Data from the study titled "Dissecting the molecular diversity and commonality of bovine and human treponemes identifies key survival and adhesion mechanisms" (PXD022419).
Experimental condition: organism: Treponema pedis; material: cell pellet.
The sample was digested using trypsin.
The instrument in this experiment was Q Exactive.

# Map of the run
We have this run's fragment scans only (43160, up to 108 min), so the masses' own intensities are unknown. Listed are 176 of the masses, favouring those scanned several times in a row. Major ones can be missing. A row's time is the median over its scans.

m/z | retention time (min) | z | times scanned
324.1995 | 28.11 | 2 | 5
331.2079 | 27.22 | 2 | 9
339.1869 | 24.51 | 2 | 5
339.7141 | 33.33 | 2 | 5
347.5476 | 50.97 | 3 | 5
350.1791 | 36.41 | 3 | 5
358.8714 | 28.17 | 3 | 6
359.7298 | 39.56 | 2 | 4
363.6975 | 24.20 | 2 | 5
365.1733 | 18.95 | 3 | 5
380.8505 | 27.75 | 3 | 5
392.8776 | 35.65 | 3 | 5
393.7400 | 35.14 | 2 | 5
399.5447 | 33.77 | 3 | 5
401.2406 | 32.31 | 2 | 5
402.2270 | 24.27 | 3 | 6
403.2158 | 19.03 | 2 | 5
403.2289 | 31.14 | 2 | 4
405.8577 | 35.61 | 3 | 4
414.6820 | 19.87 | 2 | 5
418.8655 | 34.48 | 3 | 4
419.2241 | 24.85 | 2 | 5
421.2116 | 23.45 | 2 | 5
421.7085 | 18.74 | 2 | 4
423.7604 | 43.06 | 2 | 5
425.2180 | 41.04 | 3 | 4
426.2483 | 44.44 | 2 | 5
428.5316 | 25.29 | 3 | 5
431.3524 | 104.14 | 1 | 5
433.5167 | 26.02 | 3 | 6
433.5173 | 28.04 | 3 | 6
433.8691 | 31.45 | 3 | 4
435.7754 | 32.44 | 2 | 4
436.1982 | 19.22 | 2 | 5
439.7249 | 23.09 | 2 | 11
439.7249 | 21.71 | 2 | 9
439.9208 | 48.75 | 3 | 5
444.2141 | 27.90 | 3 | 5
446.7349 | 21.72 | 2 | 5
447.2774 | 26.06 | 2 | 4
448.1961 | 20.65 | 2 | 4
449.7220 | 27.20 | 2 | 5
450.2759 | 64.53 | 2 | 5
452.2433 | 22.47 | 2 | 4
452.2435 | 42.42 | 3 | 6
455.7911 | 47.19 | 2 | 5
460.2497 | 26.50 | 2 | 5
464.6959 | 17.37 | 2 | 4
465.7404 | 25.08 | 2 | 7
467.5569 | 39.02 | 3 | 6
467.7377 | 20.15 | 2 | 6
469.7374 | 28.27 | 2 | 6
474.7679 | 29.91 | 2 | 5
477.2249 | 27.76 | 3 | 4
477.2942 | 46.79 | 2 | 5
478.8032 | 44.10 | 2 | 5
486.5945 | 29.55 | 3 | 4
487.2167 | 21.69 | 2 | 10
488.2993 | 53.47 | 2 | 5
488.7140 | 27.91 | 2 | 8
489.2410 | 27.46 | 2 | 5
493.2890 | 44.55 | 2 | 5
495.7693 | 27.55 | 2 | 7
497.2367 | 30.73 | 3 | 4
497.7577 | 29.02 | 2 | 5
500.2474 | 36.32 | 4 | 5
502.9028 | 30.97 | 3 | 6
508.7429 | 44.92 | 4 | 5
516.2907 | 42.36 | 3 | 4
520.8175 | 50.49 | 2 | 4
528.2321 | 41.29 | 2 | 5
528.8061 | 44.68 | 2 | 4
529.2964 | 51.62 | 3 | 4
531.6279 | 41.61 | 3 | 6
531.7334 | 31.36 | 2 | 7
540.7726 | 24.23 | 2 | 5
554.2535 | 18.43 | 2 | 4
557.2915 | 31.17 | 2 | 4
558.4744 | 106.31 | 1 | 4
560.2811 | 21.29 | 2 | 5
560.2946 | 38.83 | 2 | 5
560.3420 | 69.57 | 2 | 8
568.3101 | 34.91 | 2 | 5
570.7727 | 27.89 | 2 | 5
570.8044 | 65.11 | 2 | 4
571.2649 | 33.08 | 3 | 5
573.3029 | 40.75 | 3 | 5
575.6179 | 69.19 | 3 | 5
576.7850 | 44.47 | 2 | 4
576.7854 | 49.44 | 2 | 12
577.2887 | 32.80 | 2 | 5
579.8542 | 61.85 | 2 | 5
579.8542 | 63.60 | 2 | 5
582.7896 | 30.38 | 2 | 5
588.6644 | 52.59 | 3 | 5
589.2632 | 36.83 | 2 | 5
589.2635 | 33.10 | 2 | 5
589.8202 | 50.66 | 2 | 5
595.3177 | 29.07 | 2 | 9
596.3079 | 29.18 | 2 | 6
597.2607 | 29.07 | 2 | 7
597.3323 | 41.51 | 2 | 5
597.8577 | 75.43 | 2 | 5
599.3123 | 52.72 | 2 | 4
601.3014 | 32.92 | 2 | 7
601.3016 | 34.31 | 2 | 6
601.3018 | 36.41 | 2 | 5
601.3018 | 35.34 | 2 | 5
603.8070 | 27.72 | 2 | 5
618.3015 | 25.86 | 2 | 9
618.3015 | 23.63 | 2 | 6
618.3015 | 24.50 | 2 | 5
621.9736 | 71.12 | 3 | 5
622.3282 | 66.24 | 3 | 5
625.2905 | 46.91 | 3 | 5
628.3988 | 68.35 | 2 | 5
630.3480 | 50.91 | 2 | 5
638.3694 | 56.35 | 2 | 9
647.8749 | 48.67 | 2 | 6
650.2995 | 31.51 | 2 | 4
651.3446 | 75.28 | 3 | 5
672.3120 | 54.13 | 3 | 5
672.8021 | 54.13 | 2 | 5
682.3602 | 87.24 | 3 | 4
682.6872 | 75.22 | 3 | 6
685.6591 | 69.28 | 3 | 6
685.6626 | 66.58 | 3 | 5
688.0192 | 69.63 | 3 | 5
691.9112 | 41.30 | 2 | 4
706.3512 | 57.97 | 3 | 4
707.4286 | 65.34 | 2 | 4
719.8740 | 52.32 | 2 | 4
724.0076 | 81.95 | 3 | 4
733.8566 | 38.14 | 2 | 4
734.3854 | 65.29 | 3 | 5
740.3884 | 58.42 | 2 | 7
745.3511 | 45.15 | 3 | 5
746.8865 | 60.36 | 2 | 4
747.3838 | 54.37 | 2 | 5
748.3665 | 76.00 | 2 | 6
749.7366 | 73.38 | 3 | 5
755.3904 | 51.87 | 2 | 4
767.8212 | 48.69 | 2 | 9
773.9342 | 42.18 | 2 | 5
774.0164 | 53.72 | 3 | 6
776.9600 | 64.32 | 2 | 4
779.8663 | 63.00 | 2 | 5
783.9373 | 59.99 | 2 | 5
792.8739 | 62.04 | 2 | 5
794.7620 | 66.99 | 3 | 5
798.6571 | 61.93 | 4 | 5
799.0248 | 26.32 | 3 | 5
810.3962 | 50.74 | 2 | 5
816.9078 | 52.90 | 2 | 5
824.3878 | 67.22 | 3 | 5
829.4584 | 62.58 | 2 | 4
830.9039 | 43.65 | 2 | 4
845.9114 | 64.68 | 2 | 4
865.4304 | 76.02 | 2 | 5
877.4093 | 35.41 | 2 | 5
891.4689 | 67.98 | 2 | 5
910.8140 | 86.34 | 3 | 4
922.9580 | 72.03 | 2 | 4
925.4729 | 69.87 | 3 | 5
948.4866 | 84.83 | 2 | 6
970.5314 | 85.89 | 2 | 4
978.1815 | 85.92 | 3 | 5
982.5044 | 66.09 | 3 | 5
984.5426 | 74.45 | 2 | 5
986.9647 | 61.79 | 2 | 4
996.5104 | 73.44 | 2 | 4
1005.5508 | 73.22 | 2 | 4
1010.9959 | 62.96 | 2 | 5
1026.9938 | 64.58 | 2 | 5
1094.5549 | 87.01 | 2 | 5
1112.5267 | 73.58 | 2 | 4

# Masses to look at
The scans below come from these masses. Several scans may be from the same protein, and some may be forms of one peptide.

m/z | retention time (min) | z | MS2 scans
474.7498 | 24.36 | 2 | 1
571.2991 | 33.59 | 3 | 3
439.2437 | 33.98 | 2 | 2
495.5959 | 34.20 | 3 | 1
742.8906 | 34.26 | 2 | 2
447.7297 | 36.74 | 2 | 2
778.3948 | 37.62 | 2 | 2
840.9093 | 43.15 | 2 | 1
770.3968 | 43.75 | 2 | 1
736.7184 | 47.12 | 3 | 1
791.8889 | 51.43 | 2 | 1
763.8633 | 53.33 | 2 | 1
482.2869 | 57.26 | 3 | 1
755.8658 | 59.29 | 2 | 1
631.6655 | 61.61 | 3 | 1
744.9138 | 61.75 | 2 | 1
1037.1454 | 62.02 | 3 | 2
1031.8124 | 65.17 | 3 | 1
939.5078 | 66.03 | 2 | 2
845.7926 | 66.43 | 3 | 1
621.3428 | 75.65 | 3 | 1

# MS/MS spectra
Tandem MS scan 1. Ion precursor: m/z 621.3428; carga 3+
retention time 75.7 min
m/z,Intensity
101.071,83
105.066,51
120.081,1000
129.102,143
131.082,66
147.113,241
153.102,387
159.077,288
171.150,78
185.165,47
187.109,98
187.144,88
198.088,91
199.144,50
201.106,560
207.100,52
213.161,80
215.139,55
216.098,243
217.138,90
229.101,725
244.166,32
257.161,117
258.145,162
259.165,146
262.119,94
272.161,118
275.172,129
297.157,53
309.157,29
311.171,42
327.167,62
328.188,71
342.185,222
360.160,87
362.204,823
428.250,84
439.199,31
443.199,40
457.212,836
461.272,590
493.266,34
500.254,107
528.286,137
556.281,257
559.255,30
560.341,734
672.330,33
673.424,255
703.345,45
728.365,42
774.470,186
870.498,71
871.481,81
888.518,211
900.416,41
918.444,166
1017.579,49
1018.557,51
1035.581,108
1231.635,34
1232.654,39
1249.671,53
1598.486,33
Candidate sequences: {"TGIPMIDVFNTLVVSQK": "99%"}
Source protein: V-type ATP synthase beta chain (atpB, S5ZNT7, Treponema pedis)
Marked peaks: 101.071 imm Q, 120.081 imm F, 129.102 y1-H2O, 131.082 a2, 147.113 y1, 159.077 b2, 171.150 internal VV-CO, 185.165 internal LV-CO, 187.109 internal VS, 187.144 internal TL-CO, 198.088 internal NT-H2O, 199.144 internal VV, 201.106 internal PM-CO, 213.161 internal LV, 215.139 internal TL, 216.098 internal NT, 229.101 internal PM, 244.166 a3, 257.161 y2-H2O, 258.145 y2-NH3, 262.119 internal FN, 272.161 b3, 275.172 y2, 328.188 internal IDV, 342.185 internal IPM, 360.160 internal MID, 362.204 y3, 428.250 internal NTLV, 457.212 internal PMID, 461.272 y4, 500.254 b5, 556.281 internal PMIDV, 560.341 y5, 673.424 y6, 703.345 internal PMIDVF, 728.365 b7, 774.470 y7, 870.498 y8-H2O, 871.481 y8-NH3, 888.518 y8, 1017.579 y9-H2O, 1018.557 y9-NH3, 1035.581 y9, 1232.654 y11-NH3, 1249.671 y11

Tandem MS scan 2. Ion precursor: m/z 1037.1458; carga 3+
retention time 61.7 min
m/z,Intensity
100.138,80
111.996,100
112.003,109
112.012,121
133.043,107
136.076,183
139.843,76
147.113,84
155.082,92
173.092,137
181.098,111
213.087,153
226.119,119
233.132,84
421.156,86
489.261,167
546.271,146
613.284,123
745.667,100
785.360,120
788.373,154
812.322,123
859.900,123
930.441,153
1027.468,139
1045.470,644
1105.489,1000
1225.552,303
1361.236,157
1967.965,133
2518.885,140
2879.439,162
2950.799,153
Candidate sequences: {"TAMFVHTAADPTVEC[Carbamidomethyl]LM[Oxidation]IPDMC[Carbamidomethyl]LAAAEK": "90%"}
Source protein: V-type ATP synthase beta chain (atpB, S5ZNT7, Treponema pedis)
Marked peaks: 133.043 imm C(cam), 147.113 y1, 155.082 b2-H2O, 173.092 b2, 213.087 internal DP, 421.156 internal C[Carbamidomethyl]LM[Oxidation], 489.261 y5, 613.284 b12-H2O++, 788.373 b7, 930.441 b9, 1027.468 b10-H2O, 1045.470 b10, 1105.489 y10, 1225.552 b12-H2O

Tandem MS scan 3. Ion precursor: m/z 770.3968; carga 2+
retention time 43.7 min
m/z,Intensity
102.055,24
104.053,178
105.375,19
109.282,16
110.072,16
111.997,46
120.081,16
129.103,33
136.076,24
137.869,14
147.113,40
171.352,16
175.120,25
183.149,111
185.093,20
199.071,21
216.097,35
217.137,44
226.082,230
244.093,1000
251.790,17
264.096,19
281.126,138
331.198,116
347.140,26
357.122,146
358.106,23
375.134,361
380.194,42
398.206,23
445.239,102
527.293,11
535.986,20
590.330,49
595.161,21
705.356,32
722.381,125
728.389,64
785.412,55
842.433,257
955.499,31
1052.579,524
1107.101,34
Candidate sequences: {"ENMIPIGGPSVNPSK": "99%"}
Source protein: V-type ATP synthase beta chain (atpB, S5ZNT7, Treponema pedis)
Marked peaks: 102.055 a1, 104.053 imm M, 129.103 y1-H2O, 147.113 y1, 185.093 internal PS, 216.097 a2, 226.082 b2-H2O, 244.093 b2, 331.198 y3, 347.140 a3, 357.122 b3-H2O, 358.106 b3-NH3, 375.134 b3, 398.206 internal PSVN, 445.239 y4, 728.389 y7, 785.412 y8, 842.433 y9, 1052.579 y11

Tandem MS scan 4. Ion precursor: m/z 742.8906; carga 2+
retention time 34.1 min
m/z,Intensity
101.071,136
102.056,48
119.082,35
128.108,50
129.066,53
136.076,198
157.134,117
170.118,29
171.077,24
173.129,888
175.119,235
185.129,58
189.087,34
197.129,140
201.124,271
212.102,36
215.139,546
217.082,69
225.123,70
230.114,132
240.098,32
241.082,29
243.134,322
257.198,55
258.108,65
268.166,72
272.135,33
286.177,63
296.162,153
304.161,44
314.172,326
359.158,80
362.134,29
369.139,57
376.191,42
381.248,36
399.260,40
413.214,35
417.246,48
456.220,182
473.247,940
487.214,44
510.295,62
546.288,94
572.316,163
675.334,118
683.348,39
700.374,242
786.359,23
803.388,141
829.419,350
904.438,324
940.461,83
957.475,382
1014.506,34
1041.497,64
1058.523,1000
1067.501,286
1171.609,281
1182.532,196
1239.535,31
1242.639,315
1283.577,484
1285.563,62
Candidate sequences: {"EIAITQEQVPSNR": "99%"}
Source protein: V-type ATP synthase beta chain (atpB, S5ZNT7, Treponema pedis)
Marked peaks: 101.071 imm Q, 102.056 a1, 157.134 internal IA-CO, 175.119 y1, 185.129 internal IA, 197.129 internal VP, 212.102 internal TQ-H2O, 215.139 a2, 225.123 b2-H2O, 230.114 internal TQ, 240.098 internal QE-H2O, 243.134 b2, 258.108 internal QE, 272.135 y2-NH3, 286.177 a3, 296.162 b3-H2O, 314.172 b3, 359.158 internal TQE, 376.191 y3, 399.260 internal IAIT, 456.220 y4-NH3, 473.247 y4, 487.214 internal TQEQ, 510.295 b5-H2O, 572.316 y5, 683.348 y6-NH3, 700.374 y6, 829.419 y7, 957.475 y8, 1041.497 y9-NH3, 1058.523 y9, 1171.609 y10, 1242.639 y11
Another precursor seems to contribute: TVTDYTQEEIER/2 at m/z 742.35, with 201.124 b2, 304.161 y2, 417.246 y3, 546.288 y4, 675.334 y5, 803.388 y6, 904.438 y7, 1067.501 y8, 1182.532 y9, 1283.577 y10

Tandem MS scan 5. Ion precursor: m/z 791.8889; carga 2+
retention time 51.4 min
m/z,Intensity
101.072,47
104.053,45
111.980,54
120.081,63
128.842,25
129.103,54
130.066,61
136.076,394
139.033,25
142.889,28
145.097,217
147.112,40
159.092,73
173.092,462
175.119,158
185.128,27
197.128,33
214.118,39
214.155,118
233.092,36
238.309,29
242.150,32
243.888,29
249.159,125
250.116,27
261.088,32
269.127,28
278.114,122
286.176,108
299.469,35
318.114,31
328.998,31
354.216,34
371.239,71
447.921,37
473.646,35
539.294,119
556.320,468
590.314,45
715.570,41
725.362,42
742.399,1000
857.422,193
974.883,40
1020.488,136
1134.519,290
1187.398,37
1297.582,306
Candidate sequences: {"TAIYNYDWPGNIR": "99%"}
Source protein: Sigma-54 dependent transcriptional regulator/response regulator (TPE_2216, S5ZWD4, Treponema pedis)
Marked peaks: 136.076 imm Y, 145.097 a2, 159.092 imm W, 173.092 b2, 175.119 y1, 185.128 internal AI, 250.116 internal YN-CO, 269.127 internal PGN, 278.114 internal YN, 286.176 b3, 539.294 y5-NH3, 556.320 y5, 742.399 y6, 857.422 y7, 1020.488 y8

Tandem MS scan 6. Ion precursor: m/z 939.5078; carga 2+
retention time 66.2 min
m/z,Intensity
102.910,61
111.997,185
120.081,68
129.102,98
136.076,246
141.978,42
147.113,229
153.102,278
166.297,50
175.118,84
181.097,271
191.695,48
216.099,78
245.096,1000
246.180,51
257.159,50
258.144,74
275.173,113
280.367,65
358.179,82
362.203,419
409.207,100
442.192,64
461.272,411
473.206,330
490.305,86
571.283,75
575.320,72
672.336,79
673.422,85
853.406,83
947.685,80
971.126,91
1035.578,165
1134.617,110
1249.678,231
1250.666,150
Against scan 1, this peptide measures about 15.99 Da heavier. The peaks in common include that scan's y1, y2, y3, y4, y6, y9 and y11.
Candidate sequences: {"TGIPM[Oxidation]IDVFNTLVVSQK": "90%"}
Source protein: V-type ATP synthase beta chain (atpB, S5ZNT7, Treponema pedis)
Marked peaks: 120.081 imm F, 129.102 y1-H2O, 147.113 y1, 257.159 y2-H2O, 258.144 y2-NH3, 275.173 y2, 358.179 internal IPM[Oxidation], 362.203 y3, 461.272 y4, 473.206 internal PM[Oxidation]ID, 673.422 y6, 1035.578 y9, 1249.678 y11

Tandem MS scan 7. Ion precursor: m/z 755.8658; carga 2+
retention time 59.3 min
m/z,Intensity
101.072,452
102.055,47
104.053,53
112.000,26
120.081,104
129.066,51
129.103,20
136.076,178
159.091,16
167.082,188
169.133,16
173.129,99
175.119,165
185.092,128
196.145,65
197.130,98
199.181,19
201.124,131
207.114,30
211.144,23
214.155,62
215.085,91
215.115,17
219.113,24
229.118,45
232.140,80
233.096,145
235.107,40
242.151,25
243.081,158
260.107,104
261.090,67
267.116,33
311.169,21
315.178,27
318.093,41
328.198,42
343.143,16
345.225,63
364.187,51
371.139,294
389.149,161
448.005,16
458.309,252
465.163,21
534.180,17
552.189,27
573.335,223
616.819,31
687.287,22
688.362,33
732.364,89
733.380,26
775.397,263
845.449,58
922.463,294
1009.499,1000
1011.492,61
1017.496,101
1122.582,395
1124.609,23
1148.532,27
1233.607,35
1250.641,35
Candidate sequences: {"EMQISFSDDILGR": "99%"}
Source protein: V-type ATP synthase beta chain (atpB, S5ZNT7, Treponema pedis)
Marked peaks: 101.072 imm Q, 102.055 a1, 104.053 imm M, 120.081 imm F, 173.129 internal IS-CO, 175.119 y1, 201.124 internal IS, 207.114 internal SF-CO, 214.155 internal QI-CO, 215.115 y2-NH3, 229.118 internal DI, 232.140 y2, 233.096 a2, 235.107 internal SF, 242.151 internal QI, 243.081 b2-H2O, 260.107 internal MQ, 261.090 b2, 318.093 internal SDD, 328.198 y3-NH3, 345.225 y3, 371.139 b3-H2O, 389.149 b3, 458.309 y4, 465.163 internal FSDD, 573.335 y5, 616.819 y11-H2O++, 688.362 y6, 775.397 y7, 922.463 y8, 1009.499 y9, 1122.582 y10, 1233.607 y11-NH3, 1250.641 y11

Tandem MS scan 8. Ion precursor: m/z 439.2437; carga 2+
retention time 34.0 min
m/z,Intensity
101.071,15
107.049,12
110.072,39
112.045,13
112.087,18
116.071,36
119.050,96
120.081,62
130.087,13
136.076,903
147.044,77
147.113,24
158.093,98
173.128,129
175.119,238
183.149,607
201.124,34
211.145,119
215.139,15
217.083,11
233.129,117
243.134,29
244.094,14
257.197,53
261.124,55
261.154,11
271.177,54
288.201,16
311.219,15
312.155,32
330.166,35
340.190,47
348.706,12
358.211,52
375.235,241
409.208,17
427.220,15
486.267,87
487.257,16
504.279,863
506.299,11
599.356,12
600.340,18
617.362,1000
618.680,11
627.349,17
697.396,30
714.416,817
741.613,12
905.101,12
Candidate sequences: {"YPIESLR": "99%"}
Source protein: Oligopeptidase F (HMPREF9195_00828, A0AA87NN43, Treponema medium)
Marked peaks: 112.087 imm R-NH3, 136.076 imm Y, 158.093 y1-NH3, 173.128 internal SL-CO, 175.119 y1, 183.149 internal PI-CO, 201.124 internal SL, 211.145 internal PI, 215.139 internal IE-CO, 217.083 internal ES, 233.129 a2, 243.134 internal IE, 261.124 b2, 271.177 y2-NH3, 288.201 y2, 312.155 internal IES-H2O, 330.166 internal IES, 340.190 internal PIE, 348.706 y6-H2O++, 358.211 y3-NH3, 375.235 y3, 427.220 internal PIES, 486.267 y4-H2O, 487.257 y4-NH3, 504.279 y4, 599.356 y5-H2O, 600.340 y5-NH3, 617.362 y5, 714.416 y6

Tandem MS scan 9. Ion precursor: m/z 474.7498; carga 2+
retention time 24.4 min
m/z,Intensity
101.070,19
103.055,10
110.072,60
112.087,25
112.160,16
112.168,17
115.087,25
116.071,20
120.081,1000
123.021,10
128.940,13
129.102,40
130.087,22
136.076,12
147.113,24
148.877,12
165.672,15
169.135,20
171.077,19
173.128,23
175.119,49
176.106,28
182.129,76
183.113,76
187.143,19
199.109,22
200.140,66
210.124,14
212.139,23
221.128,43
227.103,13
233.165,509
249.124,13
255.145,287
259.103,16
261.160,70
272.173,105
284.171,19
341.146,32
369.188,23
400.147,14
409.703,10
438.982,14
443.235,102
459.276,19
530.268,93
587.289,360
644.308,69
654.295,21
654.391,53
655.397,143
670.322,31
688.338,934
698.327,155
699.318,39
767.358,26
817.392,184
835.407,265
Candidate sequences: {"IFTGSGNPR": "99%"}
Source protein: V-type ATP synthase beta chain (atpB, S5ZNT7, Treponema pedis)
Marked peaks: 112.087 imm R-NH3, 120.081 imm F, 175.119 y1, 221.128 internal FT-CO, 233.165 a2, 249.124 internal FT, 255.145 y2-NH3, 259.103 internal SGN, 261.160 b2, 272.173 y2, 369.188 y3-NH3, 443.235 y4, 530.268 y5, 587.289 y6, 670.322 y7-H2O, 688.338 y7, 817.392 y8-H2O, 835.407 y8

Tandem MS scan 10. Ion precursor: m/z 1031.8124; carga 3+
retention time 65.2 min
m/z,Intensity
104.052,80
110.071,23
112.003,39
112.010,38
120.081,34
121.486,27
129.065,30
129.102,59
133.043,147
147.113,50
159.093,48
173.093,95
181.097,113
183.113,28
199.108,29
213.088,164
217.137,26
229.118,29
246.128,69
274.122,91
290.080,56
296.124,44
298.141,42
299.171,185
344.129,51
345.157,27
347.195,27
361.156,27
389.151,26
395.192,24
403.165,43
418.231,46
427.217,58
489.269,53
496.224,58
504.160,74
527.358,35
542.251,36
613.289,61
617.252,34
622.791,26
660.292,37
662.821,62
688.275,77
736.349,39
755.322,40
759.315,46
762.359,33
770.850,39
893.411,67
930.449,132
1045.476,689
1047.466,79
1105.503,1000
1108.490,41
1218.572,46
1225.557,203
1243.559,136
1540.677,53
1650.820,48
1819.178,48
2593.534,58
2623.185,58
Relative to scan 2, the neutral mass is about 16.00 Da lighter. Shared peaks include that scan's b2, b9, b10, y1, y5 and y10.
Candidate sequences: {"TAMFVHTAADPTVEC[Carbamidomethyl]LMIPDMC[Carbamidomethyl]LAAAEK": "90%"}
Source protein: V-type ATP synthase beta chain (atpB, S5ZNT7, Treponema pedis)
Marked peaks: 104.052 imm M, 110.071 imm H, 120.081 imm F, 129.102 y1-H2O, 133.043 imm C(cam), 147.113 y1, 173.093 b2, 181.097 internal PT-H2O, 199.108 internal PT, 213.088 internal DP, 229.118 internal VE, 246.128 internal C[Carbamidomethyl]L-CO, 274.122 internal C[Carbamidomethyl]L, 290.080 internal EC[Carbamidomethyl], 344.129 internal PDM, 345.157 internal C[Carbamidomethyl]LA, 347.195 y3, 389.151 internal VEC[Carbamidomethyl], 403.165 internal EC[Carbamidomethyl]L, 418.231 y4, 427.217 internal PTVE, 489.269 y5, 496.224 y9-NH3++, 504.160 internal PDMC[Carbamidomethyl], 613.289 b12-H2O++, 662.821 b13-H2O++, 688.275 internal PDMC[Carbamidomethyl]LA, 736.349 b14++, 893.411 y8, 930.449 b9, 1045.476 b10, 1105.503 y10, 1218.572 y11, 1225.557 b12-H2O, 1243.559 b12

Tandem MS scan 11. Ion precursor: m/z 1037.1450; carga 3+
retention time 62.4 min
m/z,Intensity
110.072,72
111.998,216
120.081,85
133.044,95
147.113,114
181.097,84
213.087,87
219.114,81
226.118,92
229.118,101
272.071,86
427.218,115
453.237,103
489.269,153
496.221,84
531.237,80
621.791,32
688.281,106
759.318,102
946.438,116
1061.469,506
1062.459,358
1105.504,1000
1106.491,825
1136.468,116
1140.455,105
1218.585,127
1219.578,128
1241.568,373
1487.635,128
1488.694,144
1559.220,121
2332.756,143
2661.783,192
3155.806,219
Same precursor as scan 2. A modification may sit on another residue here, which would move the fragments between the two sites. Recurring here: that scan's y1, y5 and y10.
Candidate sequences: {"TAM[Oxidation]FVHTAADPTVEC[Carbamidomethyl]LMIPDMC[Carbamidomethyl]LAAAEK": "60%", "anything else": "40%"}
Source protein: V-type ATP synthase beta chain (atpB, S5ZNT7, Treponema pedis), if the peptide is right
Marked peaks: 110.072 imm H, 120.081 imm F, 133.044 imm C(cam), 147.113 y1, 213.087 internal DP, 229.118 internal VE, 427.218 internal PTVE, 489.269 y5, 496.221 y9-NH3++, 531.237 b10++, 688.281 internal PDMC[Carbamidomethyl]LA, 946.438 b9, 1061.469 b10, 1105.504 y10, 1218.585 y11, 1241.568 b12-H2O

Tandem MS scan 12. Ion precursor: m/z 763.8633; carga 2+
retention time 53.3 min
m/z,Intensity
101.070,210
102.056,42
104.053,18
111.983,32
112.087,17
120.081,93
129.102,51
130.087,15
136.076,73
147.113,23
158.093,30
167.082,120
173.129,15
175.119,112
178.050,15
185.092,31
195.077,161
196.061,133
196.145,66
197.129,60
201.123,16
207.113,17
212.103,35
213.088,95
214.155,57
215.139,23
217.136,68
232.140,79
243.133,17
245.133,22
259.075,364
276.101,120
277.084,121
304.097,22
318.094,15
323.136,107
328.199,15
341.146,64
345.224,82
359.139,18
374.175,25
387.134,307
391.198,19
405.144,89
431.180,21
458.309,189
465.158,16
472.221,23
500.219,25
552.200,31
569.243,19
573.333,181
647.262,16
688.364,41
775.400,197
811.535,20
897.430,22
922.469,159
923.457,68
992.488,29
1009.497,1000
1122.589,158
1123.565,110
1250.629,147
Compared with scan 7, this peptide measures about 15.99 Da heavier. Recurring here: that scan's y4, y5, y6, y7, y8, y9, y10 and y11. Shifted by that mass: scan 7's b2 to 277.084, b3 to 405.144.
Candidate sequences: {"EM[Oxidation]QISFSDDILGR": "99%"}
Source protein: V-type ATP synthase beta chain (atpB, S5ZNT7, Treponema pedis)
Marked peaks: 101.070 imm Q, 102.056 a1, 104.053 imm M, 112.087 imm R-NH3, 120.081 imm F, 158.093 y1-NH3, 173.129 internal IS-CO, 175.119 y1, 201.123 internal IS, 213.088 b2-CH4SO, 232.140 y2, 259.075 b2-H2O, 276.101 internal M[Oxidation]Q, 277.084 b2, 318.094 internal SDD, 328.199 y3-NH3, 341.146 b3-CH4SO, 345.224 y3, 387.134 b3-H2O, 405.144 b3, 431.180 internal SDDI, 458.309 y4, 500.219 b4-H2O, 573.333 y5, 688.364 y6, 775.400 y7, 922.469 y8, 992.488 y9-NH3, 1009.497 y9, 1122.589 y10, 1250.629 y11

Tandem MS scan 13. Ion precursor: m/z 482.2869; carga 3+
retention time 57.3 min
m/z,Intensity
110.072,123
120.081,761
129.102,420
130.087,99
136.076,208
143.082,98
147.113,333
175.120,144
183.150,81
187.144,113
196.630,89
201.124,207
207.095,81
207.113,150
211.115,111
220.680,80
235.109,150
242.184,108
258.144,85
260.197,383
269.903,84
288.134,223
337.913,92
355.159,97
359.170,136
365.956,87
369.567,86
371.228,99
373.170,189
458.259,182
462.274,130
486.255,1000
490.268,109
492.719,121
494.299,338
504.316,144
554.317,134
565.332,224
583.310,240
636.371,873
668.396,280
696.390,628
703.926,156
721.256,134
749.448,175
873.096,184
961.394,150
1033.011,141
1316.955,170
Candidate sequences: {"KEDIPLLAASFIK": "99%"}
Source protein: Sigma-54 dependent transcriptional regulator/response regulator (TPE_2216, S5ZWD4, Treponema pedis)
Marked peaks: 120.081 imm F, 129.102 y1-H2O, 130.087 y1-NH3, 143.082 internal AA, 147.113 y1, 207.113 internal SF-CO, 235.109 internal SF, 242.184 y2-H2O, 258.144 b2, 260.197 y2, 355.159 b3-H2O, 373.170 b3, 458.259 a4, 486.255 b4, 494.299 y4, 565.332 y5, 583.310 b5, 636.371 y6, 668.396 a6, 696.390 b6, 749.448 y7

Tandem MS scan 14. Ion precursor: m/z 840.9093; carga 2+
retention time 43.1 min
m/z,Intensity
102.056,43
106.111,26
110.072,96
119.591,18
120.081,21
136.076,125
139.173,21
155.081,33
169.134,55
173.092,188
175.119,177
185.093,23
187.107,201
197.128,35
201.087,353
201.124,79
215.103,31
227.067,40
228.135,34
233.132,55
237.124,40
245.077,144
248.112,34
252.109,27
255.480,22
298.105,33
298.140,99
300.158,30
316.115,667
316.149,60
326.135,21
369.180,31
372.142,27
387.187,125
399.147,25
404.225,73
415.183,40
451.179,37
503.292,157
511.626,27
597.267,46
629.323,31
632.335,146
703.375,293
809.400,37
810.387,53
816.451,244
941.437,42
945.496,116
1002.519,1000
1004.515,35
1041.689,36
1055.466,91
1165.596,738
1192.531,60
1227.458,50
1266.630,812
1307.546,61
Candidate sequences: {"AEDVTYGELAEVQTR": "99%"}
Source protein: V-type ATP synthase beta chain (atpB, S5ZNT7, Treponema pedis)
Marked peaks: 102.056 imm E, 136.076 imm Y, 173.092 a2, 175.119 y1, 187.107 internal DV-CO, 201.087 b2, 201.124 internal VT, 215.103 internal DV, 227.067 internal ED-H2O, 228.135 internal VQ, 245.077 internal ED, 298.105 b3-H2O, 298.140 internal DVT-H2O, 316.115 b3, 316.149 internal DVT, 387.187 a4, 404.225 y3, 415.183 b4, 451.179 internal TYGE, 503.292 y4, 632.335 y5, 703.375 y6, 816.451 y7, 945.496 y8, 1002.519 y9, 1165.596 y10, 1266.630 y11

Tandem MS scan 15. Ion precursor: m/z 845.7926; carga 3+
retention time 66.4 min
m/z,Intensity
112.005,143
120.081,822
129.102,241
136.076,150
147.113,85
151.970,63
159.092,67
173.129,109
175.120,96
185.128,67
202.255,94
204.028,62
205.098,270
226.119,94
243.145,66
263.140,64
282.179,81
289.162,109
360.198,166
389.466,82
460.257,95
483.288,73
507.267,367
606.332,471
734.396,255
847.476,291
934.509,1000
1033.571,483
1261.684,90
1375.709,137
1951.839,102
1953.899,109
Candidate sequences: {"FGTSLAEVNKLDGGLVSLQVFAGGR": "90%"}
Source protein: V-type ATP synthase beta chain (atpB, S5ZNT7, Treponema pedis)
Marked peaks: 120.081 imm F, 175.120 y1, 185.128 internal LA, 205.098 b2, 243.145 internal NK, 289.162 y3, 360.198 y4, 507.267 y5, 606.332 y6, 734.396 y7, 847.476 y8, 934.509 y9, 1033.571 y10, 1375.709 y14

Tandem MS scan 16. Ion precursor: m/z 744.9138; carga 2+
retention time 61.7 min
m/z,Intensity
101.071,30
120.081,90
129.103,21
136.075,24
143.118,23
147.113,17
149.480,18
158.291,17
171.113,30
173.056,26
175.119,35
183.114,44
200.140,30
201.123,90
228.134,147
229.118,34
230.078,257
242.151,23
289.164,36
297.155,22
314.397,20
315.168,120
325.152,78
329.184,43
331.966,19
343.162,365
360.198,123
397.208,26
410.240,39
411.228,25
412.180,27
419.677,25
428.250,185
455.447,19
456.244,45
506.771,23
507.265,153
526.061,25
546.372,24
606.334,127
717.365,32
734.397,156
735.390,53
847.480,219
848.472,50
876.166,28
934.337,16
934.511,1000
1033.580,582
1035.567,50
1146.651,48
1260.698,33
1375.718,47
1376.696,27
Against scan 15, this peptide measures about 1046.54 Da lighter. Shared peaks include scan 15's y4, y5, y6, y7, y8, y9, y10 and y14.
Candidate sequences: {"LDGGLVSLQVFAGGR": "99%"}
Source protein: V-type ATP synthase beta chain (atpB, S5ZNT7, Treponema pedis)
Marked peaks: 101.071 imm Q, 120.081 imm F, 143.118 internal GL-CO, 171.113 internal GL, 173.056 internal DG, 175.119 y1, 200.140 internal QV-CO, 201.123 a2, 228.134 internal QV, 229.118 b2, 230.078 internal DGG, 242.151 internal LQ, 289.164 y3, 315.168 a4, 325.152 b4-H2O, 329.184 internal SLQ, 343.162 b4, 360.198 y4, 428.250 a5, 456.244 b5, 507.265 y5, 606.334 y6, 717.365 y7-NH3, 734.397 y7, 847.480 y8, 934.511 y9, 1033.580 y10, 1146.651 y11, 1260.698 y13, 1375.718 y14

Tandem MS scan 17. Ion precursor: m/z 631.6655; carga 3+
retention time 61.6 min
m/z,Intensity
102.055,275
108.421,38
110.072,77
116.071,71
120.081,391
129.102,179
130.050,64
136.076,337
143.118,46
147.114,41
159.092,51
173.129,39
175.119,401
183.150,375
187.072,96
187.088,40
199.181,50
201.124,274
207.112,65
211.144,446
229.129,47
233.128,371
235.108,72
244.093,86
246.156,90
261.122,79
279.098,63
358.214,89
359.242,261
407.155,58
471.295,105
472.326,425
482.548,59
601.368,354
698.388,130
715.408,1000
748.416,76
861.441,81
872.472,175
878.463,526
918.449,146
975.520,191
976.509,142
Candidate sequences: {"LPIFSSSGEPYNELLAR": "99%"}
Source protein: V-type ATP synthase beta chain (atpB, S5ZNT7, Treponema pedis)
Marked peaks: 102.055 imm E, 120.081 imm F, 136.076 imm Y, 175.119 y1, 183.150 a2, 187.072 internal GE, 207.112 internal FS-CO, 211.144 b2, 229.129 y2-NH3, 233.128 internal PY-CO, 235.108 internal FS, 244.093 internal NE, 246.156 y2, 261.122 internal PY, 358.214 y6++, 359.242 y3, 407.155 internal YNE, 471.295 b4, 472.326 y4, 601.368 y5, 698.388 y6-NH3, 715.408 y6, 861.441 y7-NH3, 878.463 y7, 918.449 b9, 975.520 y8

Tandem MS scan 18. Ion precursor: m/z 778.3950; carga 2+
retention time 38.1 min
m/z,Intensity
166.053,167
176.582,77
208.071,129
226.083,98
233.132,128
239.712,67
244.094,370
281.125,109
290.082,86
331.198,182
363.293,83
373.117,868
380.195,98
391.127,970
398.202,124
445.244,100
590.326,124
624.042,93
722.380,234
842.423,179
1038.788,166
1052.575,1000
Against scan 3, the neutral mass is about 16.00 Da heavier. The peaks in common include that scan's b2, y3, y4 and y11. Shifted by that mass: that scan's b3 to 391.127.
Candidate sequences: {"ENM[Oxidation]IPIGGPSVNPSK": "90%"}
Source protein: V-type ATP synthase beta chain (atpB, S5ZNT7, Treponema pedis)
Marked peaks: 226.083 b2-H2O, 244.094 b2, 331.198 y3, 373.117 b3-H2O, 391.127 b3, 398.202 internal PSVN, 445.244 y4, 1052.575 y11

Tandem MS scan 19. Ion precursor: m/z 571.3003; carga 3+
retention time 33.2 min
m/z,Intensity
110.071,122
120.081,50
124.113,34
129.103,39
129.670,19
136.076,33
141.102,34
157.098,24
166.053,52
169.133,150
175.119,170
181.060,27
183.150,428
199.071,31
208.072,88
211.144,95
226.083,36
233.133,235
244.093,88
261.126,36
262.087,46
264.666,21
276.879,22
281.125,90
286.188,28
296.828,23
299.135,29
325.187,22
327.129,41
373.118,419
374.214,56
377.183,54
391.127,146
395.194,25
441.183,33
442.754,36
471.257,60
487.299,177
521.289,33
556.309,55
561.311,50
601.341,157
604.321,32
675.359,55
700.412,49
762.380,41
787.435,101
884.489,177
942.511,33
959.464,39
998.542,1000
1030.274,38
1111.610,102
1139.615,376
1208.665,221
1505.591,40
Against scan 18, this peptide measures about 156.10 Da heavier. Recurring here: that scan's b2 and b3. Shifted by that mass: scan 18's y3 to 487.299 (y4 here), y4 to 601.341 (y5 here), y11 to 1208.665 (y12 here).
Candidate sequences: {"ENM[Oxidation]IPIGGPSVNPSKR": "99%"}
Source protein: V-type ATP synthase beta chain (atpB, S5ZNT7, Treponema pedis)
Marked peaks: 175.119 y1, 183.150 internal IP-CO, 211.144 internal IP, 226.083 b2-H2O, 233.133 internal M[Oxidation]I-CO, 244.093 b2, 261.126 internal M[Oxidation]I, 262.087 internal NM[Oxidation], 281.125 internal NPS-H2O, 286.188 y2-NH3, 299.135 internal NPS, 325.187 internal PIGG, 327.129 b3-CH4SO, 373.118 b3-H2O, 391.127 b3, 442.754 y8++, 471.257 y9++, 487.299 y4, 556.309 y11++, 601.341 y5, 700.412 y6, 787.435 y7, 884.489 y8, 998.542 y10, 1111.610 y11, 1208.665 y12

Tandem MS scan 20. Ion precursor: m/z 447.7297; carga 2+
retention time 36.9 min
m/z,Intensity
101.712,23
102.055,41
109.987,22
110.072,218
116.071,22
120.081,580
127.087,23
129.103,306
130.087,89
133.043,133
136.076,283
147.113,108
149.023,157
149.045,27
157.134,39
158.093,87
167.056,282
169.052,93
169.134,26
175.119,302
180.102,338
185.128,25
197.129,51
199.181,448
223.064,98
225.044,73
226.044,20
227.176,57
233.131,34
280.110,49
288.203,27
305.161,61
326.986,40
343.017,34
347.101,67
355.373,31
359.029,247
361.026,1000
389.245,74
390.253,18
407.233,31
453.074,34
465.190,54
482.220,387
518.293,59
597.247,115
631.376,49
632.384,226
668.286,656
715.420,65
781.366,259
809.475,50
Candidate sequences: {"ILADC[Carbamidomethyl]FR": "99%"}
Source protein: V-type ATP synthase beta chain (atpB, S5ZNT7, Treponema pedis)
Marked peaks: 120.081 imm F, 133.043 imm C(cam), 158.093 y1-NH3, 175.119 y1, 199.181 a2, 227.176 b2, 305.161 y2-NH3, 347.101 internal ADC[Carbamidomethyl], 465.190 y3-NH3, 482.220 y3, 597.247 y4, 668.286 y5, 781.366 y6

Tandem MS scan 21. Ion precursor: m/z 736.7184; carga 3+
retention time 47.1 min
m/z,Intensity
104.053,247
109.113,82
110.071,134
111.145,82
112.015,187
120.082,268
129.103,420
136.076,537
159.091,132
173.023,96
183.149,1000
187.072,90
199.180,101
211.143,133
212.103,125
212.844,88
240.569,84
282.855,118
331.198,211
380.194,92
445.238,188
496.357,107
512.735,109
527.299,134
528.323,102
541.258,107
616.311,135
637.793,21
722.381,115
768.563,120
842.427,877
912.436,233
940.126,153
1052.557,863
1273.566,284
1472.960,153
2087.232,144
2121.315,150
Against scan 3, this peptide measures about 668.35 Da heavier. The peaks in common include that scan's y3, y4, y9 and y11. Moved by the same mass: that scan's b2 to 912.436 (b9 here).
Candidate sequences: {"DSGPALKENMIPIGGPSVNPSK": "90%"}
Source protein: V-type ATP synthase beta chain (atpB, S5ZNT7, Treponema pedis)
Marked peaks: 104.053 imm M, 129.103 y1-H2O, 212.103 internal GGP, 331.198 y3, 445.238 y4, 541.258 b6, 842.427 y9, 912.436 b9, 1052.557 y11

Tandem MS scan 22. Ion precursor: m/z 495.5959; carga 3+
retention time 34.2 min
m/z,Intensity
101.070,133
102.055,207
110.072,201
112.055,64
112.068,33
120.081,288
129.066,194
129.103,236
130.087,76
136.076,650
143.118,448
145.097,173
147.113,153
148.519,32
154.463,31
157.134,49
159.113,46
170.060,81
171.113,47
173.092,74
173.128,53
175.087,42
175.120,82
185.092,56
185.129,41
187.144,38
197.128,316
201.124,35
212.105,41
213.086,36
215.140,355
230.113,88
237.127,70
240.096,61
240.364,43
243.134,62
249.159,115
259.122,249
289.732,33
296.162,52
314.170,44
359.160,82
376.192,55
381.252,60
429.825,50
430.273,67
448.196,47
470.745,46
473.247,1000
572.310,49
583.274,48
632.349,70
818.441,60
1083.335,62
The same neutral mass as scan 4, in a different charge state and at about the same time. The peaks in common include that scan's b2, b3, y1, y3, y4 and y5.
Candidate sequences: {"EIAITQEQVPSNR": "99%"}
Source protein: V-type ATP synthase beta chain (atpB, S5ZNT7, Treponema pedis)
Marked peaks: 101.070 imm Q, 102.055 a1, 175.120 y1, 215.140 a2, 237.127 y4++, 243.134 b2, 296.162 b3-H2O, 314.170 b3, 376.192 y3, 473.247 y4, 572.310 y5

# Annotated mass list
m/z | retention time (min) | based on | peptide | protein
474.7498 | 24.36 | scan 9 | IFTGSGNPR | atpB
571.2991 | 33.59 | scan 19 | ENM[Oxidation]IPIGGPSVNPSKR | atpB
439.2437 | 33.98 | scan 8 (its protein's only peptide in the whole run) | YPIESLR | Oligopeptidase F (A0AA87NN43) (rests on one peptide)
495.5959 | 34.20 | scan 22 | EIAITQEQVPSNR | atpB
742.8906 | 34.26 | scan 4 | EIAITQEQVPSNR | atpB
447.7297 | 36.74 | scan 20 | ILADC[Carbamidomethyl]FR | atpB
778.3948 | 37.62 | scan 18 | ENM[Oxidation]IPIGGPSVNPSK | atpB
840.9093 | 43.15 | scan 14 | AEDVTYGELAEVQTR | atpB
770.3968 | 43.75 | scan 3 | ENMIPIGGPSVNPSK | atpB
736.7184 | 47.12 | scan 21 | DSGPALKENMIPIGGPSVNPSK | atpB
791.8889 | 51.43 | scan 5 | TAIYNYDWPGNIR | Sigma-54 dependent transcriptional regulator/response regulator (S5ZWD4)
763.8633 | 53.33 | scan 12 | EM[Oxidation]QISFSDDILGR | atpB
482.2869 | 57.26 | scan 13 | KEDIPLLAASFIK | Sigma-54 dependent transcriptional regulator/response regulator (S5ZWD4)
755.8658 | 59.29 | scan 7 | EMQISFSDDILGR | atpB
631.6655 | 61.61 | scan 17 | LPIFSSSGEPYNELLAR | atpB
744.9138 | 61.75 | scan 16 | LDGGLVSLQVFAGGR | atpB
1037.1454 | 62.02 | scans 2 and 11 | TAMFVHTAADPTVEC[Carbamidomethyl]LM[Oxidation]IPDMC[Carbamidomethyl]LAAAEK | atpB
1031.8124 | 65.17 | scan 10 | TAMFVHTAADPTVEC[Carbamidomethyl]LMIPDMC[Carbamidomethyl]LAAAEK | atpB
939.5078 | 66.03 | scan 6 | TGIPM[Oxidation]IDVFNTLVVSQK | atpB
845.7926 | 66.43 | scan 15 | FGTSLAEVNKLDGGLVSLQVFAGGR | atpB
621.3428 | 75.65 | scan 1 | TGIPMIDVFNTLVVSQK | atpB

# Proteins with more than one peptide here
- Scans 1, 2, 3, 4, 6, 7, 9, 10, 12, 14, 15, 16, 17, 18, 19, 20, 21 and 22: 13 peptides of V-type ATP synthase beta chain (atpB, S5ZNT7, Treponema pedis). These scans cover residues 20-59, 73-117, 126-159, 197-224, 248-260 and 407-413 of its 431 residues. Scan 11 may belong here too.
- Scans 5 and 13: 2 peptides of Sigma-54 dependent transcriptional regulator/response regulator (TPE_2216, S5ZWD4, Treponema pedis). These scans cover residues 318-330 and 349-361 of its 456 residues.